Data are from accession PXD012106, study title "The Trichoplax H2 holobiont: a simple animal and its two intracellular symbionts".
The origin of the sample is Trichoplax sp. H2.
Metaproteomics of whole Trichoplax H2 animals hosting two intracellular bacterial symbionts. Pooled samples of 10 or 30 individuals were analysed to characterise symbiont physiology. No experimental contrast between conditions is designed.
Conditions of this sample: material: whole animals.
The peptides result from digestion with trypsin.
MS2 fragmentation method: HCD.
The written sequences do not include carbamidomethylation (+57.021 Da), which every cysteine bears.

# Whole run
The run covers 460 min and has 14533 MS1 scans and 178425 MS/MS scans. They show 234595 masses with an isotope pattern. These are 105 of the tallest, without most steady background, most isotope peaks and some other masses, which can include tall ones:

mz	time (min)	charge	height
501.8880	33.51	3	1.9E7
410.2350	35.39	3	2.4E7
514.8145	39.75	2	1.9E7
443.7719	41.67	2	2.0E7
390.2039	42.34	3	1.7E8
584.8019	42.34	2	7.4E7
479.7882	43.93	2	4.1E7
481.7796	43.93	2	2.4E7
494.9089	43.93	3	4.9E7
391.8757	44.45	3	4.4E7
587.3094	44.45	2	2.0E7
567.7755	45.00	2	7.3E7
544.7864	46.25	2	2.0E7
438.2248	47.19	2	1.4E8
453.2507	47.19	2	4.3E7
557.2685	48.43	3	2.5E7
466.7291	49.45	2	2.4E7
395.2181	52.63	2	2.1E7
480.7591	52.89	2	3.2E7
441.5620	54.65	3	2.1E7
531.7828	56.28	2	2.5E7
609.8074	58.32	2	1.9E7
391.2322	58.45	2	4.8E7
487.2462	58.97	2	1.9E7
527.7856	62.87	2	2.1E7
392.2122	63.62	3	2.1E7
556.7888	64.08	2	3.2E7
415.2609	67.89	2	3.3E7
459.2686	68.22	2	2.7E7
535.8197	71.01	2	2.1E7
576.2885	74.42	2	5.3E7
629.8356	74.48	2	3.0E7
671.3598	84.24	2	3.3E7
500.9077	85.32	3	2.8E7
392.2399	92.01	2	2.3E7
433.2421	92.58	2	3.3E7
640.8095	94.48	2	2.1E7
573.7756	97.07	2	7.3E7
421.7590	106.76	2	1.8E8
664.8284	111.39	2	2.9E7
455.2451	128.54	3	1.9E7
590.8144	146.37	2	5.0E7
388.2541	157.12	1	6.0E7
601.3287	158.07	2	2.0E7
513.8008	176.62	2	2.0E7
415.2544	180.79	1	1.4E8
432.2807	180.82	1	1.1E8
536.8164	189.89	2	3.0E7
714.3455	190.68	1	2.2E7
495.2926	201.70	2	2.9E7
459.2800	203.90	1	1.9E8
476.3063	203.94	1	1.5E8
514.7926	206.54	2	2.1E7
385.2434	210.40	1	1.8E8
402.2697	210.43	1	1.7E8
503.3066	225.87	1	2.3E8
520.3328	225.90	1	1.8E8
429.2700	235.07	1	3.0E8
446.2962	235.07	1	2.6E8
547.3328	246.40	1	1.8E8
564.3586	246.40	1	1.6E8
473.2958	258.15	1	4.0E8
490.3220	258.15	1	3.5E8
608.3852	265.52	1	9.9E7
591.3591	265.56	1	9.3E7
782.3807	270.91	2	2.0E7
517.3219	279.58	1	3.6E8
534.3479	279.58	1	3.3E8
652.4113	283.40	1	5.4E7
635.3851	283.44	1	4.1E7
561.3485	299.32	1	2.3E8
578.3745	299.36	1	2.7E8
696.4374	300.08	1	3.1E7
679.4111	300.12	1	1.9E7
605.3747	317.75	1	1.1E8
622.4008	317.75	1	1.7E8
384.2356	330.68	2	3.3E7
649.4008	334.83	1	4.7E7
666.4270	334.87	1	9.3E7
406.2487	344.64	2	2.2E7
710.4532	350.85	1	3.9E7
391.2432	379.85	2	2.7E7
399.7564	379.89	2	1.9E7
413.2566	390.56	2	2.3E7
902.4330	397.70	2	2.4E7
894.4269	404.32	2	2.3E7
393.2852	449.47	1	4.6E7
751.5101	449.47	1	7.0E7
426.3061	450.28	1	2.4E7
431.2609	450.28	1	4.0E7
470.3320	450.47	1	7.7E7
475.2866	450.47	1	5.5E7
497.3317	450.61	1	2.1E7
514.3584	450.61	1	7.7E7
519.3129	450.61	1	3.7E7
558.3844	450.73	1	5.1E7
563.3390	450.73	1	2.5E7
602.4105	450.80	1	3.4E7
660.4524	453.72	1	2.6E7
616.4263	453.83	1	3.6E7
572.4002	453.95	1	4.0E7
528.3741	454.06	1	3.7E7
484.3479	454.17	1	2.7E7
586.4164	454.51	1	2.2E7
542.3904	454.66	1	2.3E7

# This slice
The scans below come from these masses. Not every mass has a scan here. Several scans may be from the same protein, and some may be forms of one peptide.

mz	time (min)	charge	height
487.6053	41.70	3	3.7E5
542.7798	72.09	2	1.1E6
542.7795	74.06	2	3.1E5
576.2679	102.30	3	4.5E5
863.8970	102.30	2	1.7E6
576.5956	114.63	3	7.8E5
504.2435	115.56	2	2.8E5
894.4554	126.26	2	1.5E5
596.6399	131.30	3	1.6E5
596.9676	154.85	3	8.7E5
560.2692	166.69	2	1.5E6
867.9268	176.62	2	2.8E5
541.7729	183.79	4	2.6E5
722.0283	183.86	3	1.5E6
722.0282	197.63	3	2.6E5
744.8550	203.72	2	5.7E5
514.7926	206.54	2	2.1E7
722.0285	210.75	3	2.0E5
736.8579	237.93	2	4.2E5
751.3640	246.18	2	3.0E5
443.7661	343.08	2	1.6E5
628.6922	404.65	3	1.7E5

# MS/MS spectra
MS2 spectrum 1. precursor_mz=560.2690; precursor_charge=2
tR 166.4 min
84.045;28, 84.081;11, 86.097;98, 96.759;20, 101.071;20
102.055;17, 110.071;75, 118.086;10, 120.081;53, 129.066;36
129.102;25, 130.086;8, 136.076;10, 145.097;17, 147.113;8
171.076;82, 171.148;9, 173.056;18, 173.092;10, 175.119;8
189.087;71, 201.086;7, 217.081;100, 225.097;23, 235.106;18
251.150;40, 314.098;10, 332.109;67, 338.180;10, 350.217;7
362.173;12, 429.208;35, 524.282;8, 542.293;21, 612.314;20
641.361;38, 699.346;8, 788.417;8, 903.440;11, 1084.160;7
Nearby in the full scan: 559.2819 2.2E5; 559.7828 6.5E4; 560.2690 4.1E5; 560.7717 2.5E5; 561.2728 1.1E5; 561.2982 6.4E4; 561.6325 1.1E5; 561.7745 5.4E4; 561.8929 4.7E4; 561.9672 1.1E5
ID: TDDFVLHSSV
Certainty: high
Competing matches: none
Assigned peaks: {"y1": 118.086, "y4": 429.208, "y5": 542.293, "y6": 641.361, "b2": 217.081, "b3": 332.109, "y5-H2O": 524.282, "b3-H2O": 314.098, "a2": 189.087, "int(HS)": 225.097, "int(LH)": 251.150, "int(LHS)": 338.180, "int(VLH)": 350.217, "int(DFV)": 362.173, "immonium L/I": 86.097, "immonium H": 110.071, "immonium F": 120.081}

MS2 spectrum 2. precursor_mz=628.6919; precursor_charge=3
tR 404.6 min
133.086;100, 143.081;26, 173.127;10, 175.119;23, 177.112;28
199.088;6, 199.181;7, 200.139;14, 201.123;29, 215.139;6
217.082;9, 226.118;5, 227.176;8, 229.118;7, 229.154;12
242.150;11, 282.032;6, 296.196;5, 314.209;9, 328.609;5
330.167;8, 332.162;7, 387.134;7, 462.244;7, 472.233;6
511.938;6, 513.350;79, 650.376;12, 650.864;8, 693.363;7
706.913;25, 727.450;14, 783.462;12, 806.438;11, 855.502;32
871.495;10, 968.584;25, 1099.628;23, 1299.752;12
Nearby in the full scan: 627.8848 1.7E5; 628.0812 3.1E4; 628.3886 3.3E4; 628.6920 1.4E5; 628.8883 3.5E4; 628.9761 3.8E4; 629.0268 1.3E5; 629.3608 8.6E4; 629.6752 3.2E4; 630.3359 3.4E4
ID: AATDLLSIMLQVDPLKR
Certainty: high
Competing matches: none
Assigned peaks: {"y1": 175.119, "y4": 513.350, "y6": 727.450, "y7": 855.502, "y8": 968.584, "y9": 1099.628, "y11": 1299.752, "y11^2+": 650.376, "y12^2+": 706.913, "y15^2+": 871.495, "b2": 143.081, "b5": 472.233, "y3-NH3^2+": 200.139, "b3-H2O": 226.118, "int(LS-CO)": 173.127, "int(LL-CO)": 199.181, "int(LS)": 201.123, "int(TD)": 217.082, "int(LL)": 227.176, "int(DL)": 229.118, "int(LQ)": 242.150, "int(LLS-H2O)": 296.196, "int(LLS)": 314.209, "int(TDL)": 330.167, "int(SIM)": 332.162}

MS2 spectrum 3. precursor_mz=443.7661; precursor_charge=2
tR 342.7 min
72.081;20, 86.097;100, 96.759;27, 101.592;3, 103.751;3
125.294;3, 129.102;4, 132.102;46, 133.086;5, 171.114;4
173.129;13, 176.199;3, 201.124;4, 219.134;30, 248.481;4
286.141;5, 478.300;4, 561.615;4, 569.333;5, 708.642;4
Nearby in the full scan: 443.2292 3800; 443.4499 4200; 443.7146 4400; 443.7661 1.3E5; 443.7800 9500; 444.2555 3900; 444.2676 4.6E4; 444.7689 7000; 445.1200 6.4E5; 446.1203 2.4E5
ID: LGLGLDVSL
Certainty: high
Competing matches: none
Assigned peaks: {"y1": 132.102, "y2": 219.134, "b2": 171.114, "b6": 569.333, "y2-H2O": 201.124, "int(GLD)": 286.141, "immonium V": 72.081, "immonium L/I": 86.097}

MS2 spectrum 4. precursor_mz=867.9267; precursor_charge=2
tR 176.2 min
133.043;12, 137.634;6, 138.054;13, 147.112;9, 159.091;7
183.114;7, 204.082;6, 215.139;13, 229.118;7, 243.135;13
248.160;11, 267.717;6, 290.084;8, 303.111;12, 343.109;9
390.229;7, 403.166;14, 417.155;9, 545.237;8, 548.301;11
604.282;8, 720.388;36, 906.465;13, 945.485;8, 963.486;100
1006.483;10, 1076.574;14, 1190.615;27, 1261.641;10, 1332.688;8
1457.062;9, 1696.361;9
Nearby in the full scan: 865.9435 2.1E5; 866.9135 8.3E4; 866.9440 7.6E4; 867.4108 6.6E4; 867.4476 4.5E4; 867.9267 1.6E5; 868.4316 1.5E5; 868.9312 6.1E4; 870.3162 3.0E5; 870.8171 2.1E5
ID: IECAANLGWTAGTAATK
Certainty: high
Competing matches: none
Assigned peaks: {"y1": 147.112, "y2": 248.160, "y4": 390.229, "y6": 548.301, "y8": 720.388, "y9": 906.465, "y10": 963.486, "y11": 1076.574, "y12": 1190.615, "y13": 1261.641, "y14": 1332.688, "b2": 243.135, "b3": 403.166, "b5": 545.237, "y10-H2O": 945.485, "a2": 215.139, "int(CAA)": 303.111, "int(CAAN)": 417.155, "immonium C(cam)": 133.043, "immonium W": 159.091}

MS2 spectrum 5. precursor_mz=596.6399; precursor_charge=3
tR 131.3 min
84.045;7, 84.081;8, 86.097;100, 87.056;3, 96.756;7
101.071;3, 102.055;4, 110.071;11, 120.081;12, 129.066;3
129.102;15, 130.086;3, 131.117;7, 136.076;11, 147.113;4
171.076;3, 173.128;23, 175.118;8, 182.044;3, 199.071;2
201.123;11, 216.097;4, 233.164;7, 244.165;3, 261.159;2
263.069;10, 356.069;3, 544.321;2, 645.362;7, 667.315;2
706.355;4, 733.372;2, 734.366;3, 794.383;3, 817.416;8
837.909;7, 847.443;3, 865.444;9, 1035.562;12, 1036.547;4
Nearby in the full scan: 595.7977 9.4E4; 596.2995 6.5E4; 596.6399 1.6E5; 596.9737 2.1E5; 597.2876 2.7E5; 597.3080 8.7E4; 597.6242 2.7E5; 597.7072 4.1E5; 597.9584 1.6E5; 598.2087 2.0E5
ID: ISNDSHVGLGYTQQLR
Certainty: fairly high
Competing matches: none
Assigned peaks: {"y1": 175.118, "y4": 544.321, "y5": 645.362, "y7": 865.444, "y9": 1035.562, "y14^2+": 794.383, "y15^2+": 837.909, "b2": 201.123, "y7-H2O": 847.443, "a2": 173.128, "immonium Q-NH3": 84.045, "immonium L/I": 86.097, "immonium N": 87.056, "immonium Q": 101.071, "immonium H": 110.071, "immonium Y": 136.076}

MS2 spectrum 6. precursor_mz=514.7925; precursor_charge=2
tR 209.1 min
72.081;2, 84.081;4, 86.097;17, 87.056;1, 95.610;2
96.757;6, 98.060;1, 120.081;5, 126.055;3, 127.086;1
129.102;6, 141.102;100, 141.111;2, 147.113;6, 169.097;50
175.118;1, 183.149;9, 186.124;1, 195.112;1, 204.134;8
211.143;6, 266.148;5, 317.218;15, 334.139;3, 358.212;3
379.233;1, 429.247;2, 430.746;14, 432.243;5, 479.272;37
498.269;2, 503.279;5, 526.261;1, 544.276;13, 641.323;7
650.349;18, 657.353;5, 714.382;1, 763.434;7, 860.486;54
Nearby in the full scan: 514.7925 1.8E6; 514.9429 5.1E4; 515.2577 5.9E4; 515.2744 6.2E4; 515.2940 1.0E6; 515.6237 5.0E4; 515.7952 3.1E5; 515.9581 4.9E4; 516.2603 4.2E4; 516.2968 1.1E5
ID: APPLFADLGK
Certainty: high
Competing matches: none
Assigned peaks: {"y1": 147.113, "y2": 204.134, "y3": 317.218, "y4": 432.243, "y5": 503.279, "y6": 650.349, "y7": 763.434, "y8": 860.486, "y8^2+": 430.746, "y9^2+": 479.272, "b2": 169.097, "b3": 266.148, "b4": 379.233, "y1-H2O": 129.102, "y2-H2O": 186.124, "a2": 141.102, "int(PL-CO)": 183.149, "int(PP)": 195.112, "int(PL)": 211.143, "int(FAD)": 334.139, "int(PLF)": 358.212, "int(PLFA)": 429.247, "int(PLFAD)": 544.276, "immonium K-NH3": 84.081, "immonium L/I": 86.097, "immonium F": 120.081}

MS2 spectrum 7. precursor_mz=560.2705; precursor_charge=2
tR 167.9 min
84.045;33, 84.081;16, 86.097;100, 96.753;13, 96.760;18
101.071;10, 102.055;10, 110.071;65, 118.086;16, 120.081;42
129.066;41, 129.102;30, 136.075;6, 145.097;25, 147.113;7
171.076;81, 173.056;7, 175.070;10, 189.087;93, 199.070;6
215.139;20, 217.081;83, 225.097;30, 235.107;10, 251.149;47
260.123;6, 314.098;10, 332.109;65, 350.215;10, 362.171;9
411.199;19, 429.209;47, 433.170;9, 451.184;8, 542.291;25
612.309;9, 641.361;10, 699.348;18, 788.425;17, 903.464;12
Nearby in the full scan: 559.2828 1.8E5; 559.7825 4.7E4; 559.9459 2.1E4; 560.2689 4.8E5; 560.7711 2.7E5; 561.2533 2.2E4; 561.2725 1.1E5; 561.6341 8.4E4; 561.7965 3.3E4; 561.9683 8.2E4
The same precursor as scan 1, but 2 min later. Recurring here: that scan's b2, b3, y1, y4, y5 and y6.
ID: TDDFVLHSSV
Certainty: high
Competing matches: none
Assigned peaks: {"y1": 118.086, "y4": 429.209, "y5": 542.291, "y6": 641.361, "y7": 788.425, "y8": 903.464, "b2": 217.081, "b3": 332.109, "y4-H2O": 411.199, "b2-H2O": 199.070, "b3-H2O": 314.098, "a2": 189.087, "int(SS)": 175.070, "int(HS)": 225.097, "int(LH)": 251.149, "int(DFV)": 362.171, "immonium L/I": 86.097, "immonium H": 110.071, "immonium F": 120.081}

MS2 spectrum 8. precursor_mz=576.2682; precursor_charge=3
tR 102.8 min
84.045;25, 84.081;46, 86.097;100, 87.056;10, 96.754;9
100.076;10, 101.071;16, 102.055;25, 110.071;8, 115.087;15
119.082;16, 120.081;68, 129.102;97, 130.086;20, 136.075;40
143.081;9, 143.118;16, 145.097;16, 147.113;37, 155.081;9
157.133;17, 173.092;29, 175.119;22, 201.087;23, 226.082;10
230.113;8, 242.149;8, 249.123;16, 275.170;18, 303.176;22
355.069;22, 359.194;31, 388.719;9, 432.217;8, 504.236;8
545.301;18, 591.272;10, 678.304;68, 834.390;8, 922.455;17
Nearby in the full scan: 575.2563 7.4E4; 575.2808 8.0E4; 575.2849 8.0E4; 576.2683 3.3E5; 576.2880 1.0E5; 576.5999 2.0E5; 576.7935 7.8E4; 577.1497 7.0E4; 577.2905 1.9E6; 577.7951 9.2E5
ID: ATNGVEFSSGVSSNDAGK
Certainty: fairly high
Competing matches: none
Assigned peaks: {"y1": 147.113, "y3": 275.170, "y5": 504.236, "y6": 591.272, "y7": 678.304, "y9": 834.390, "b2": 173.092, "y1-H2O": 129.102, "y1-NH3": 130.086, "b2-H2O": 155.081, "a2": 145.097, "immonium E-H2O": 84.045, "immonium K-NH3": 84.081, "immonium N": 87.056, "immonium E": 102.055, "immonium F": 120.081}

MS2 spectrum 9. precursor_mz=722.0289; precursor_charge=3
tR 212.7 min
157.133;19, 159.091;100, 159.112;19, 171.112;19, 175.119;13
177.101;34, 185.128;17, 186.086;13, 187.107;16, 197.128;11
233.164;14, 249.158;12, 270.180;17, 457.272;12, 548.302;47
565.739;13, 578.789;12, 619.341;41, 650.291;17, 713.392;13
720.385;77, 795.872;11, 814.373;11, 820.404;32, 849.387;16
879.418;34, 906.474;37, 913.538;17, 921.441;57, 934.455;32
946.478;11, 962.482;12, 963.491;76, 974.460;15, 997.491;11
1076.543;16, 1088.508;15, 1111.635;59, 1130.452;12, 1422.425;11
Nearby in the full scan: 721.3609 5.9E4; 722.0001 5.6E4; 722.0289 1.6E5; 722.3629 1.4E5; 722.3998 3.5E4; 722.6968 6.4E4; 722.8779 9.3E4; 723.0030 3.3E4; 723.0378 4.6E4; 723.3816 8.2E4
Relative to scan 4, this peptide measures about 429.23 Da heavier. The peaks in common include that scan's y6, y8, y9 and y10. Shifted by that mass: that scan's b5 to 974.460 (b9 here).
ID: VSDKIECAANLGWTAGTAATK
Certainty: fairly high
Competing matches: none
Assigned peaks: {"y6": 548.302, "y7": 619.341, "y8": 720.385, "y9": 906.474, "y10": 963.491, "b2": 187.107, "b9": 974.460, "b10": 1088.508, "y10-NH3": 946.478, "b7-H2O": 814.373, "b17-NH3^2+": 879.418, "a2": 159.112, "int(LG)": 171.112, "int(AN)": 186.086, "immonium W": 159.091}

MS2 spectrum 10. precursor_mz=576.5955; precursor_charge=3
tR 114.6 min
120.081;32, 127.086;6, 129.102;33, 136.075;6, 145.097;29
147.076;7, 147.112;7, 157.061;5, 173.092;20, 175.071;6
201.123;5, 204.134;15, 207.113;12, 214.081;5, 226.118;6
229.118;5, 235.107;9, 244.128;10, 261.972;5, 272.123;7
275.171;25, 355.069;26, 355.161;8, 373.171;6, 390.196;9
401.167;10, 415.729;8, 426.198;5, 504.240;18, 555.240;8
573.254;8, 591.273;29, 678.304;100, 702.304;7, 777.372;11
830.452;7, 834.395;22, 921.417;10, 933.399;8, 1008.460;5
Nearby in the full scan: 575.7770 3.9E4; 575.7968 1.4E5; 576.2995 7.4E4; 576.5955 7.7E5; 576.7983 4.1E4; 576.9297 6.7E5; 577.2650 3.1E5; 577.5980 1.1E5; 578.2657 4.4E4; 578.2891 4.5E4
Compared with scan 8, the neutral mass is about 0.98 Da heavier. The peaks in common include scan 8's b2, y1, y3, y5, y6, y7 and y9.
ID: ATN[Deamidated]GVEFSSGVSSNDAGK
Certainty: fairly high
Competing matches: none
Assigned peaks: {"y1": 147.112, "y2": 204.134, "y3": 275.171, "y4": 390.196, "y5": 504.240, "y6": 591.273, "y7": 678.304, "y8": 777.372, "y9": 834.395, "y10": 921.417, "y11": 1008.460, "b2": 173.092, "b6": 573.254, "y1-H2O": 129.102, "y4-NH3": 373.171, "b5-H2O": 426.198, "b6-H2O": 555.240, "b7-H2O": 702.304, "b10-H2O": 933.399, "a2": 145.097, "int(SS-CO)": 147.076, "int(SS-H2O)": 157.061, "int(SS)": 175.071, "int(VE-CO)": 201.123, "int(FS-CO)": 207.113, "int(SGV-H2O)": 226.118, "int(VE)": 229.118, "int(FS)": 235.107, "int(SGV)": 244.128, "int(N[Deamidated]GV)": 272.123, "int(N[Deamidated]GVE)": 401.167, "immonium F": 120.081}

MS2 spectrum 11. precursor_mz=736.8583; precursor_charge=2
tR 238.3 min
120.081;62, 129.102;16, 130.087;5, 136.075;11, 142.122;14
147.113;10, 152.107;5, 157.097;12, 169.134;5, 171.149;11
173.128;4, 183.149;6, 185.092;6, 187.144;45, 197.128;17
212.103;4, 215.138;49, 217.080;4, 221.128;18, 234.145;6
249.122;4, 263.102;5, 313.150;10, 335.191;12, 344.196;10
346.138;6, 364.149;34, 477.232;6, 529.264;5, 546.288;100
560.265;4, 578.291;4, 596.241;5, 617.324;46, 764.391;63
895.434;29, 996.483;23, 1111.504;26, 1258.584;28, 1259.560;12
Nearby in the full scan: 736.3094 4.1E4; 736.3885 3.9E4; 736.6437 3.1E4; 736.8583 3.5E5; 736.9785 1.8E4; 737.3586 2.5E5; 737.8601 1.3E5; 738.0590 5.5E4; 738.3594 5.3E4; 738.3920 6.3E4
ID: LTFDTMFAPNTSK
Certainty: high
Competing matches: none
Assigned peaks: {"y1": 147.113, "y2": 234.145, "y3": 335.191, "y5": 546.288, "y6": 617.324, "y7": 764.391, "y8": 895.434, "y9": 996.483, "y10": 1111.504, "y11": 1258.584, "b2": 215.138, "b4": 477.232, "y1-H2O": 129.102, "y1-NH3": 130.087, "y5-NH3": 529.264, "b2-H2O": 197.128, "b3-H2O": 344.196, "b5-H2O": 560.265, "a2": 187.144, "int(PN)": 212.103, "int(DT)": 217.080, "int(TF-CO)": 221.128, "int(TF)": 249.122, "int(FD)": 263.102, "int(PNT)": 313.150, "int(TFD-H2O)": 346.138, "int(TFD)": 364.149, "immonium F": 120.081}

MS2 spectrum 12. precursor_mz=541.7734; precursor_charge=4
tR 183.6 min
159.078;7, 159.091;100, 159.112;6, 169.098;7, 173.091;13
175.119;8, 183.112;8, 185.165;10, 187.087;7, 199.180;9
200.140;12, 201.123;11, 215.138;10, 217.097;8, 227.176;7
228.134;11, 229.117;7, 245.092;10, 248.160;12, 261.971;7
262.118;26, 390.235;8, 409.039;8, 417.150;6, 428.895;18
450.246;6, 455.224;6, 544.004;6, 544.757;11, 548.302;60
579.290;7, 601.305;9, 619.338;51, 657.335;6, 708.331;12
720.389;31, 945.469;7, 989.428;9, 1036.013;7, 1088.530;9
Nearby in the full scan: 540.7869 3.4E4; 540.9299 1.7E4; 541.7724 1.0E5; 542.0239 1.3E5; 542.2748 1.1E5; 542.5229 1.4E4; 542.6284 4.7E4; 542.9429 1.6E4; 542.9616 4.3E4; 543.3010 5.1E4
Same neutral mass as scan 9, in a different charge state, but 29 min earlier. Shared peaks include scan 9's y6, y7 and y8.
ID: VSDKIECAANLGWTAGTAATK
Certainty: fairly high
Competing matches: none
Assigned peaks: {"y2": 248.160, "y4": 390.235, "y6": 548.302, "y7": 619.338, "y8": 720.389, "b10^2+": 544.757, "b11^2+": 601.305, "y10-H2O": 945.469, "b2-H2O": 169.098, "a2": 159.112, "int(GT)": 159.078, "int(TA)": 173.091, "int(NL-CO)": 200.140, "int(NL)": 228.134, "immonium W": 159.091}

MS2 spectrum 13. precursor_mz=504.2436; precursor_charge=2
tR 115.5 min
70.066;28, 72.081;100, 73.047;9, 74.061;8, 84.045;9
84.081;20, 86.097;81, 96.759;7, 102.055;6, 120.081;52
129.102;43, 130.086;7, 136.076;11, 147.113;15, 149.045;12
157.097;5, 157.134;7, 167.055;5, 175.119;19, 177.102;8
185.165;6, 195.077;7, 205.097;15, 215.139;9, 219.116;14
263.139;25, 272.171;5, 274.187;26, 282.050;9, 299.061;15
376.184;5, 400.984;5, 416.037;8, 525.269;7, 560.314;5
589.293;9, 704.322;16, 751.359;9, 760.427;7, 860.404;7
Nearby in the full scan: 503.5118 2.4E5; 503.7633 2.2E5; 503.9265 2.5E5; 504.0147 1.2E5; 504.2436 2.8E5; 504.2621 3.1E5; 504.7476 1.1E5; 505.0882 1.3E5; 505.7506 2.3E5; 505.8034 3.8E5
ID: FGVDEADVR
Certainty: high
Competing matches: none
Assigned peaks: {"y1": 175.119, "y2": 274.187, "y5": 589.293, "y6": 704.322, "y8": 860.404, "b2": 205.097, "a2": 177.102, "immonium V": 72.081, "immonium E-H2O": 84.045, "immonium E": 102.055, "immonium F": 120.081}

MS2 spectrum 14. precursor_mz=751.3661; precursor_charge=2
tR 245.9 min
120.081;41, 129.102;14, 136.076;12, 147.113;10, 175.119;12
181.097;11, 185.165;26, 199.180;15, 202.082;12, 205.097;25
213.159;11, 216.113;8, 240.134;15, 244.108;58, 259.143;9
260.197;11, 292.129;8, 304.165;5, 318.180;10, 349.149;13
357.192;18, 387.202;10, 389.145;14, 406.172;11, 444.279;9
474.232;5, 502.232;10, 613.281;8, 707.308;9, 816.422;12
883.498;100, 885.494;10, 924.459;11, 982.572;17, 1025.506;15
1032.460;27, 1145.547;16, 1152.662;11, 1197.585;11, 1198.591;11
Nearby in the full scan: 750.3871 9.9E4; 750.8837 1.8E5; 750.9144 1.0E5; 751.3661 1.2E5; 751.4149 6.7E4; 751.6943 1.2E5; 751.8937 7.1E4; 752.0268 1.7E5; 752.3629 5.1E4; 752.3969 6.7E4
ID: GWLLGGYAAYDTSK
Certainty: fairly high
Competing matches: none
Assigned peaks: {"y1": 147.113, "y5": 613.281, "y10": 1032.460, "y11": 1145.547, "b2": 244.108, "b3": 357.192, "y1-H2O": 129.102, "a2": 216.113, "int(GYA)": 292.129, "immonium Y": 136.076}
Looks chimeric with: NSFGLVPAAQLEVR, 2+, precursor 750.91. Ions: y1 175.119, b2 202.082, b3 349.149, b4 406.172, y8 883.498, y9 982.572

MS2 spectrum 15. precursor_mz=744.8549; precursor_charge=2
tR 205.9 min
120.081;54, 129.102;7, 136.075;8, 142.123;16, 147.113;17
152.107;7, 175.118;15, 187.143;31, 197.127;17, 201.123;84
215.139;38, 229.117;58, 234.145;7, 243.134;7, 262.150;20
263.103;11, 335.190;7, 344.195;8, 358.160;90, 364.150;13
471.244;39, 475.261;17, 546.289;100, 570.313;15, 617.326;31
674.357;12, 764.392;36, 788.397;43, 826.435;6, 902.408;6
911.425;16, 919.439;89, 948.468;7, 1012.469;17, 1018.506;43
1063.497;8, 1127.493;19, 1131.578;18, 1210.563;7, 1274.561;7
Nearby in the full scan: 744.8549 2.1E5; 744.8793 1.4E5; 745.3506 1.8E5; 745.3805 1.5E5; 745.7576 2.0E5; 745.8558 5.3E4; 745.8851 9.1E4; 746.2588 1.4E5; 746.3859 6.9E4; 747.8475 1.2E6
Compared with scan 11, the neutral mass is about 15.99 Da heavier. Shared peaks include that scan's b2, y1, y2, y3, y5, y6 and y7. Shifted by that mass: that scan's y8 to 911.425, y9 to 1012.469, y10 to 1127.493, y11 to 1274.561.
ID: LTFDTM[Oxidation]FAPNTSK
Certainty: high
Competing matches: none
Assigned peaks: {"y1": 147.113, "y2": 234.145, "y3": 335.190, "y5": 546.289, "y6": 617.326, "y7": 764.392, "y8": 911.425, "y9": 1012.469, "y10": 1127.493, "y11": 1274.561, "b2": 215.139, "y1-H2O": 129.102, "y10-CH4SO": 1063.497, "b2-H2O": 197.127, "b3-H2O": 344.195, "a2": 187.143, "int(TFD)": 364.150, "immonium F": 120.081}
Looks chimeric with: DIELVMNQANVSR, 2+, precursor 744.88. Ions: y1 175.118, b2 229.117, y2 262.150, b3 358.160, b4 471.244, y4 475.261, b5 570.313, y6 674.357, y7 788.397, y8 919.439, y9 1018.506

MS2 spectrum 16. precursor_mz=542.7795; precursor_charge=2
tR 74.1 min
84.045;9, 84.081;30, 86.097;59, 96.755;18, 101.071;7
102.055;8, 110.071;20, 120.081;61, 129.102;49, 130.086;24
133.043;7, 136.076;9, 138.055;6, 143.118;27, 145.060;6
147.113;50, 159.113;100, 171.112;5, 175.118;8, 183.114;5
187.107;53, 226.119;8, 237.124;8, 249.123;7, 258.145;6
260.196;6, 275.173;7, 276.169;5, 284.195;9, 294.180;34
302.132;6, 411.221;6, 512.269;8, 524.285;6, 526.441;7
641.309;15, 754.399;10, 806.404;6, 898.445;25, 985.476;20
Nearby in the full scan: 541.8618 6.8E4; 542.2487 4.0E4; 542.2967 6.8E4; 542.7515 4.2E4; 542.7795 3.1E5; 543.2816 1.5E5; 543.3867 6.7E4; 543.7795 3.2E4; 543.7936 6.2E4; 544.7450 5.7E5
ID: VSGSLETTYK
Certainty: high
Competing matches: none
Assigned peaks: {"y1": 147.113, "y3": 411.221, "y4": 512.269, "y5": 641.309, "y6": 754.399, "y8": 898.445, "y9": 985.476, "b2": 187.107, "y1-H2O": 129.102, "y1-NH3": 130.086, "b3-H2O": 226.119, "a2": 159.113, "int(SG)": 145.060, "int(GSL)": 258.145, "immonium E-H2O": 84.045, "immonium K-NH3": 84.081, "immonium L/I": 86.097, "immonium E": 102.055, "immonium Y": 136.076}

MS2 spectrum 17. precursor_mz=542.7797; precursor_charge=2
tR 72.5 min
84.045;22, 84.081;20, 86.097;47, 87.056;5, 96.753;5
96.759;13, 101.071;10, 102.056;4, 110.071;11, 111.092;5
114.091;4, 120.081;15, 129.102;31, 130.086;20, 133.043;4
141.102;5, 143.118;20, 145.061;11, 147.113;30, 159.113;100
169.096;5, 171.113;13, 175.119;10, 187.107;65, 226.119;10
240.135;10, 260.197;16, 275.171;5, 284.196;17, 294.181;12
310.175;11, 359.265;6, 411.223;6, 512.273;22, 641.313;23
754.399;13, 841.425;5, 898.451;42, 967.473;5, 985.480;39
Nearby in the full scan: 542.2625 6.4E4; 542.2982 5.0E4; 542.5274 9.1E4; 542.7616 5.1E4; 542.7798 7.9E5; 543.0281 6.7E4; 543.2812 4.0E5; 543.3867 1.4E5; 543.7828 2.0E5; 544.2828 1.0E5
The same precursor as scan 16, but 2 min earlier. The peaks in common include that scan's b2, y1, y3, y4, y5, y6, y8 and y9.
ID: VSGSLETTYK
Certainty: high
Competing matches: none
Assigned peaks: {"y1": 147.113, "y2": 310.175, "y3": 411.223, "y4": 512.273, "y5": 641.313, "y6": 754.399, "y7": 841.425, "y8": 898.451, "y9": 985.480, "b2": 187.107, "y1-H2O": 129.102, "y1-NH3": 130.086, "y9-H2O": 967.473, "b2-H2O": 169.096, "b3-H2O": 226.119, "a2": 159.113, "int(SG)": 145.061, "immonium E-H2O": 84.045, "immonium K-NH3": 84.081, "immonium L/I": 86.097, "immonium E": 102.056}

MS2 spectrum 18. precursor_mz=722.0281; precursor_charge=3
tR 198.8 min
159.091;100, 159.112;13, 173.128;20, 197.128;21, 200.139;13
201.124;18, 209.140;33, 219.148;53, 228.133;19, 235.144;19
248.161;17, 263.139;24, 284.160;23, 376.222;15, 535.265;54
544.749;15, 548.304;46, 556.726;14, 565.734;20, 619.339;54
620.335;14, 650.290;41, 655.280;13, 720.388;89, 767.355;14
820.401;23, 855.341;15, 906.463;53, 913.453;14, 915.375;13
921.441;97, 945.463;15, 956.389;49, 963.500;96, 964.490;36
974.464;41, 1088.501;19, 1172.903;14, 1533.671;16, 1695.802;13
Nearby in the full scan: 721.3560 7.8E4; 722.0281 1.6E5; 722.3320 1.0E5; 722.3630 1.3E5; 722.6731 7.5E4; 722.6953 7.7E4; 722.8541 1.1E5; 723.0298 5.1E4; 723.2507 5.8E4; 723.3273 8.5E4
The same neutral mass as scan 12, in a different charge state, but 15 min later. The peaks in common include scan 12's b10^2+, y2, y6, y7 and y8.
ID: VSDKIECAANLGWTAGTAATK
Certainty: fairly high
Competing matches: none
Assigned peaks: {"y2": 248.161, "y6": 548.304, "y7": 619.339, "y8": 720.388, "y9": 906.463, "y10": 963.500, "b9": 974.464, "b10": 1088.501, "b10^2+": 544.749, "a2": 159.112, "int(NL-CO)": 200.139, "int(NL)": 228.133, "immonium W": 159.091}

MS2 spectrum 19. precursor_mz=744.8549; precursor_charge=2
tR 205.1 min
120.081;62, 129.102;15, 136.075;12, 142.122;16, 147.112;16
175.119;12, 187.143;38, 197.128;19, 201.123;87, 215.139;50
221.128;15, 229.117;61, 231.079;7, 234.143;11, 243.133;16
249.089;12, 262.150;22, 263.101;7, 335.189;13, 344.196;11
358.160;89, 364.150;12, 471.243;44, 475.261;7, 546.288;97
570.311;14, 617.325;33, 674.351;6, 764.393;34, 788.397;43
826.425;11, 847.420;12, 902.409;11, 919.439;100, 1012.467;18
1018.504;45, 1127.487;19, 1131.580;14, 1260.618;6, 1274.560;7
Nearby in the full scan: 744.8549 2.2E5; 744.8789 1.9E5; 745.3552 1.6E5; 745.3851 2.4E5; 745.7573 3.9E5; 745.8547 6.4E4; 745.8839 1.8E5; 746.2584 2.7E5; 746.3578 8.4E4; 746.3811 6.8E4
Same precursor as scan 15. The peaks in common include scan 15's y2, y3, y5, y6, y7, y9, y10 and y11.
ID: LTFDTM[Oxidation]FAPNTSK
Certainty: high
Competing matches: none
Assigned peaks: {"y1": 147.112, "y2": 234.143, "y3": 335.189, "y5": 546.288, "y6": 617.325, "y7": 764.393, "y9": 1012.467, "y10": 1127.487, "y11": 1274.560, "b2": 215.139, "y1-H2O": 129.102, "b2-H2O": 197.128, "b3-H2O": 344.196, "a2": 187.143, "int(TFD)": 364.150, "immonium F": 120.081}
Looks chimeric with: DIELVMNQANVSR, 2+, precursor 744.88. Ions: y1 175.119, b2 229.117, y2 262.150, b3 358.160, b4 471.243, y4 475.261, b5 570.311, y6 674.351, y7 788.397, y8 919.439, y9 1018.504

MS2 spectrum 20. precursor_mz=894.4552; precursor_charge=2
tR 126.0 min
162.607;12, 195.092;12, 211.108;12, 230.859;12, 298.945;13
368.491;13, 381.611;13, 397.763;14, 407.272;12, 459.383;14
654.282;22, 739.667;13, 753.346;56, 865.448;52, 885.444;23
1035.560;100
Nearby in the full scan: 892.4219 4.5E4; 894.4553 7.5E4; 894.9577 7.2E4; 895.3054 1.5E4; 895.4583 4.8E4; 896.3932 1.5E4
ID: ISNDSHVGLGYTQQLR
Certainty: low
Competing matches: none
Assigned peaks: {"y7": 865.448, "y9": 1035.560, "b6": 654.282, "b7": 753.346, "p-H2O^2+": 885.444}

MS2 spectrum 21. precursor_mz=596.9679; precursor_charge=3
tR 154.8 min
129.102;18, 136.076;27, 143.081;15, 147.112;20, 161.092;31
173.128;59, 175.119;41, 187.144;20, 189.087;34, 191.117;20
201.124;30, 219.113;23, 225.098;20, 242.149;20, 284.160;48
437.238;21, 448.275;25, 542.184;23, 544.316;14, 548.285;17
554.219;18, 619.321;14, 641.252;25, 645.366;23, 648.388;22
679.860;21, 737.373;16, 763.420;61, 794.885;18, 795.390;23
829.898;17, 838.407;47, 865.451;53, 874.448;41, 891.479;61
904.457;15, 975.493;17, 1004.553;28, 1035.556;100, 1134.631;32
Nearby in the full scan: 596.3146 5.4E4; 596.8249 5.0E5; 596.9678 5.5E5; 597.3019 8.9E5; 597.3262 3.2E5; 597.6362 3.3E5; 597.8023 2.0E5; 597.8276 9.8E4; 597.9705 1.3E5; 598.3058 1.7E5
Against scan 5, this peptide measures about 0.98 Da heavier. The peaks in common include scan 5's b2, y1, y4, y5, y7 and y9. Moved by the same mass, divided by the ion's charge: scan 5's y14^2+ to 794.885, y15^2+ to 838.407.
ID: ISN[Deamidated]DSHVGLGYTQQLR
Certainty: high
Competing matches: none
Assigned peaks: {"y1": 175.119, "y4": 544.316, "y5": 645.366, "y7": 865.451, "y9": 1035.556, "y10": 1134.631, "y12^2+": 679.860, "y13^2+": 737.373, "y14^2+": 794.885, "y15^2+": 838.407, "b2": 201.124, "y15-NH3^2+": 829.898, "a2": 173.128, "int(SH)": 225.098, "int(QL)": 242.149, "immonium Y": 136.076, "y14^2+ isotope": 795.390}

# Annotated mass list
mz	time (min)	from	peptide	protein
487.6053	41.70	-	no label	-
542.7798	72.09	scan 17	VSGSLETTYK	Voltage-dependent anion-selective channel protein 2 (B3S657)
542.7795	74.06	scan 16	VSGSLETTYK	Voltage-dependent anion-selective channel protein 2 (B3S657)
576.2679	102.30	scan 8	ATNGVEFSSGVSSNDAGK	Voltage-dependent anion-selective channel protein 2 (B3S657)
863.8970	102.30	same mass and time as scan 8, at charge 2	ATNGVEFSSGVSSNDAGK	Voltage-dependent anion-selective channel protein 2 (B3S657)
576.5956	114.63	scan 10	ATN[Deamidated]GVEFSSGVSSNDAGK	Voltage-dependent anion-selective channel protein 2 (B3S657)
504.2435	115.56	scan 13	FGVDEADVR	non-specific serine/threonine protein kinase (B3S1R2)
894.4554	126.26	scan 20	ISNDSHVGLGYTQQLR (uncertain)	Voltage-dependent anion-selective channel protein 2 (B3S657), if the peptide is right
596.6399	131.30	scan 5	ISNDSHVGLGYTQQLR	Voltage-dependent anion-selective channel protein 2 (B3S657)
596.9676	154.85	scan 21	ISN[Deamidated]DSHVGLGYTQQLR	Voltage-dependent anion-selective channel protein 2 (B3S657)
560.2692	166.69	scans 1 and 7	TDDFVLHSSV	Voltage-dependent anion-selective channel protein 2 (B3S657)
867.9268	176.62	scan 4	IECAANLGWTAGTAATK	Voltage-dependent anion-selective channel protein 2 (B3S657)
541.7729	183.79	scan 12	VSDKIECAANLGWTAGTAATK	Voltage-dependent anion-selective channel protein 2 (B3S657)
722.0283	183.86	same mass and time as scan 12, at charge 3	VSDKIECAANLGWTAGTAATK	Voltage-dependent anion-selective channel protein 2 (B3S657)
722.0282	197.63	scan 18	VSDKIECAANLGWTAGTAATK	Voltage-dependent anion-selective channel protein 2 (B3S657)
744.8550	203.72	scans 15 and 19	LTFDTM[Oxidation]FAPNTSK	Voltage-dependent anion-selective channel protein 2 (B3S657)
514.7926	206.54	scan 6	APPLFADLGK	Voltage-dependent anion-selective channel protein 2 (B3S657)
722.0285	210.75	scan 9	VSDKIECAANLGWTAGTAATK	Voltage-dependent anion-selective channel protein 2 (B3S657)
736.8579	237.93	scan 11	LTFDTMFAPNTSK	Voltage-dependent anion-selective channel protein 2 (B3S657)
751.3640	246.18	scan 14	GWLLGGYAAYDTSK	Voltage-dependent anion-selective channel protein 2 (B3S657)
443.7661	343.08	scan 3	LGLGLDVSL	Voltage-dependent anion-selective channel protein 2 (B3S657)
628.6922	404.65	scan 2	AATDLLSIMLQVDPLKR	non-specific serine/threonine protein kinase (B3S1R2)

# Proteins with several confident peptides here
- Scans 1, 3, 4, 5, 6, 7, 8, 9, 10, 11, 12, 14, 15, 16, 17, 18, 19 and 21: 10 peptides of Voltage-dependent anion-selective channel protein 2 (TRIADDRAFT_38158, B3S657, Trichoplax adhaerens). These scans cover residues 2-11, 34-61, 95-107, 146-159, 173-182, 196-216, 235-250 and 273-281 of its 281 residues. Scan 20 may belong here too.
- Scans 2 and 13: 2 peptides of non-specific serine/threonine protein kinase (TRIADDRAFT_37919, B3S1R2, Trichoplax adhaerens). These scans cover residues 234-250 and 294-302 of its 491 residues.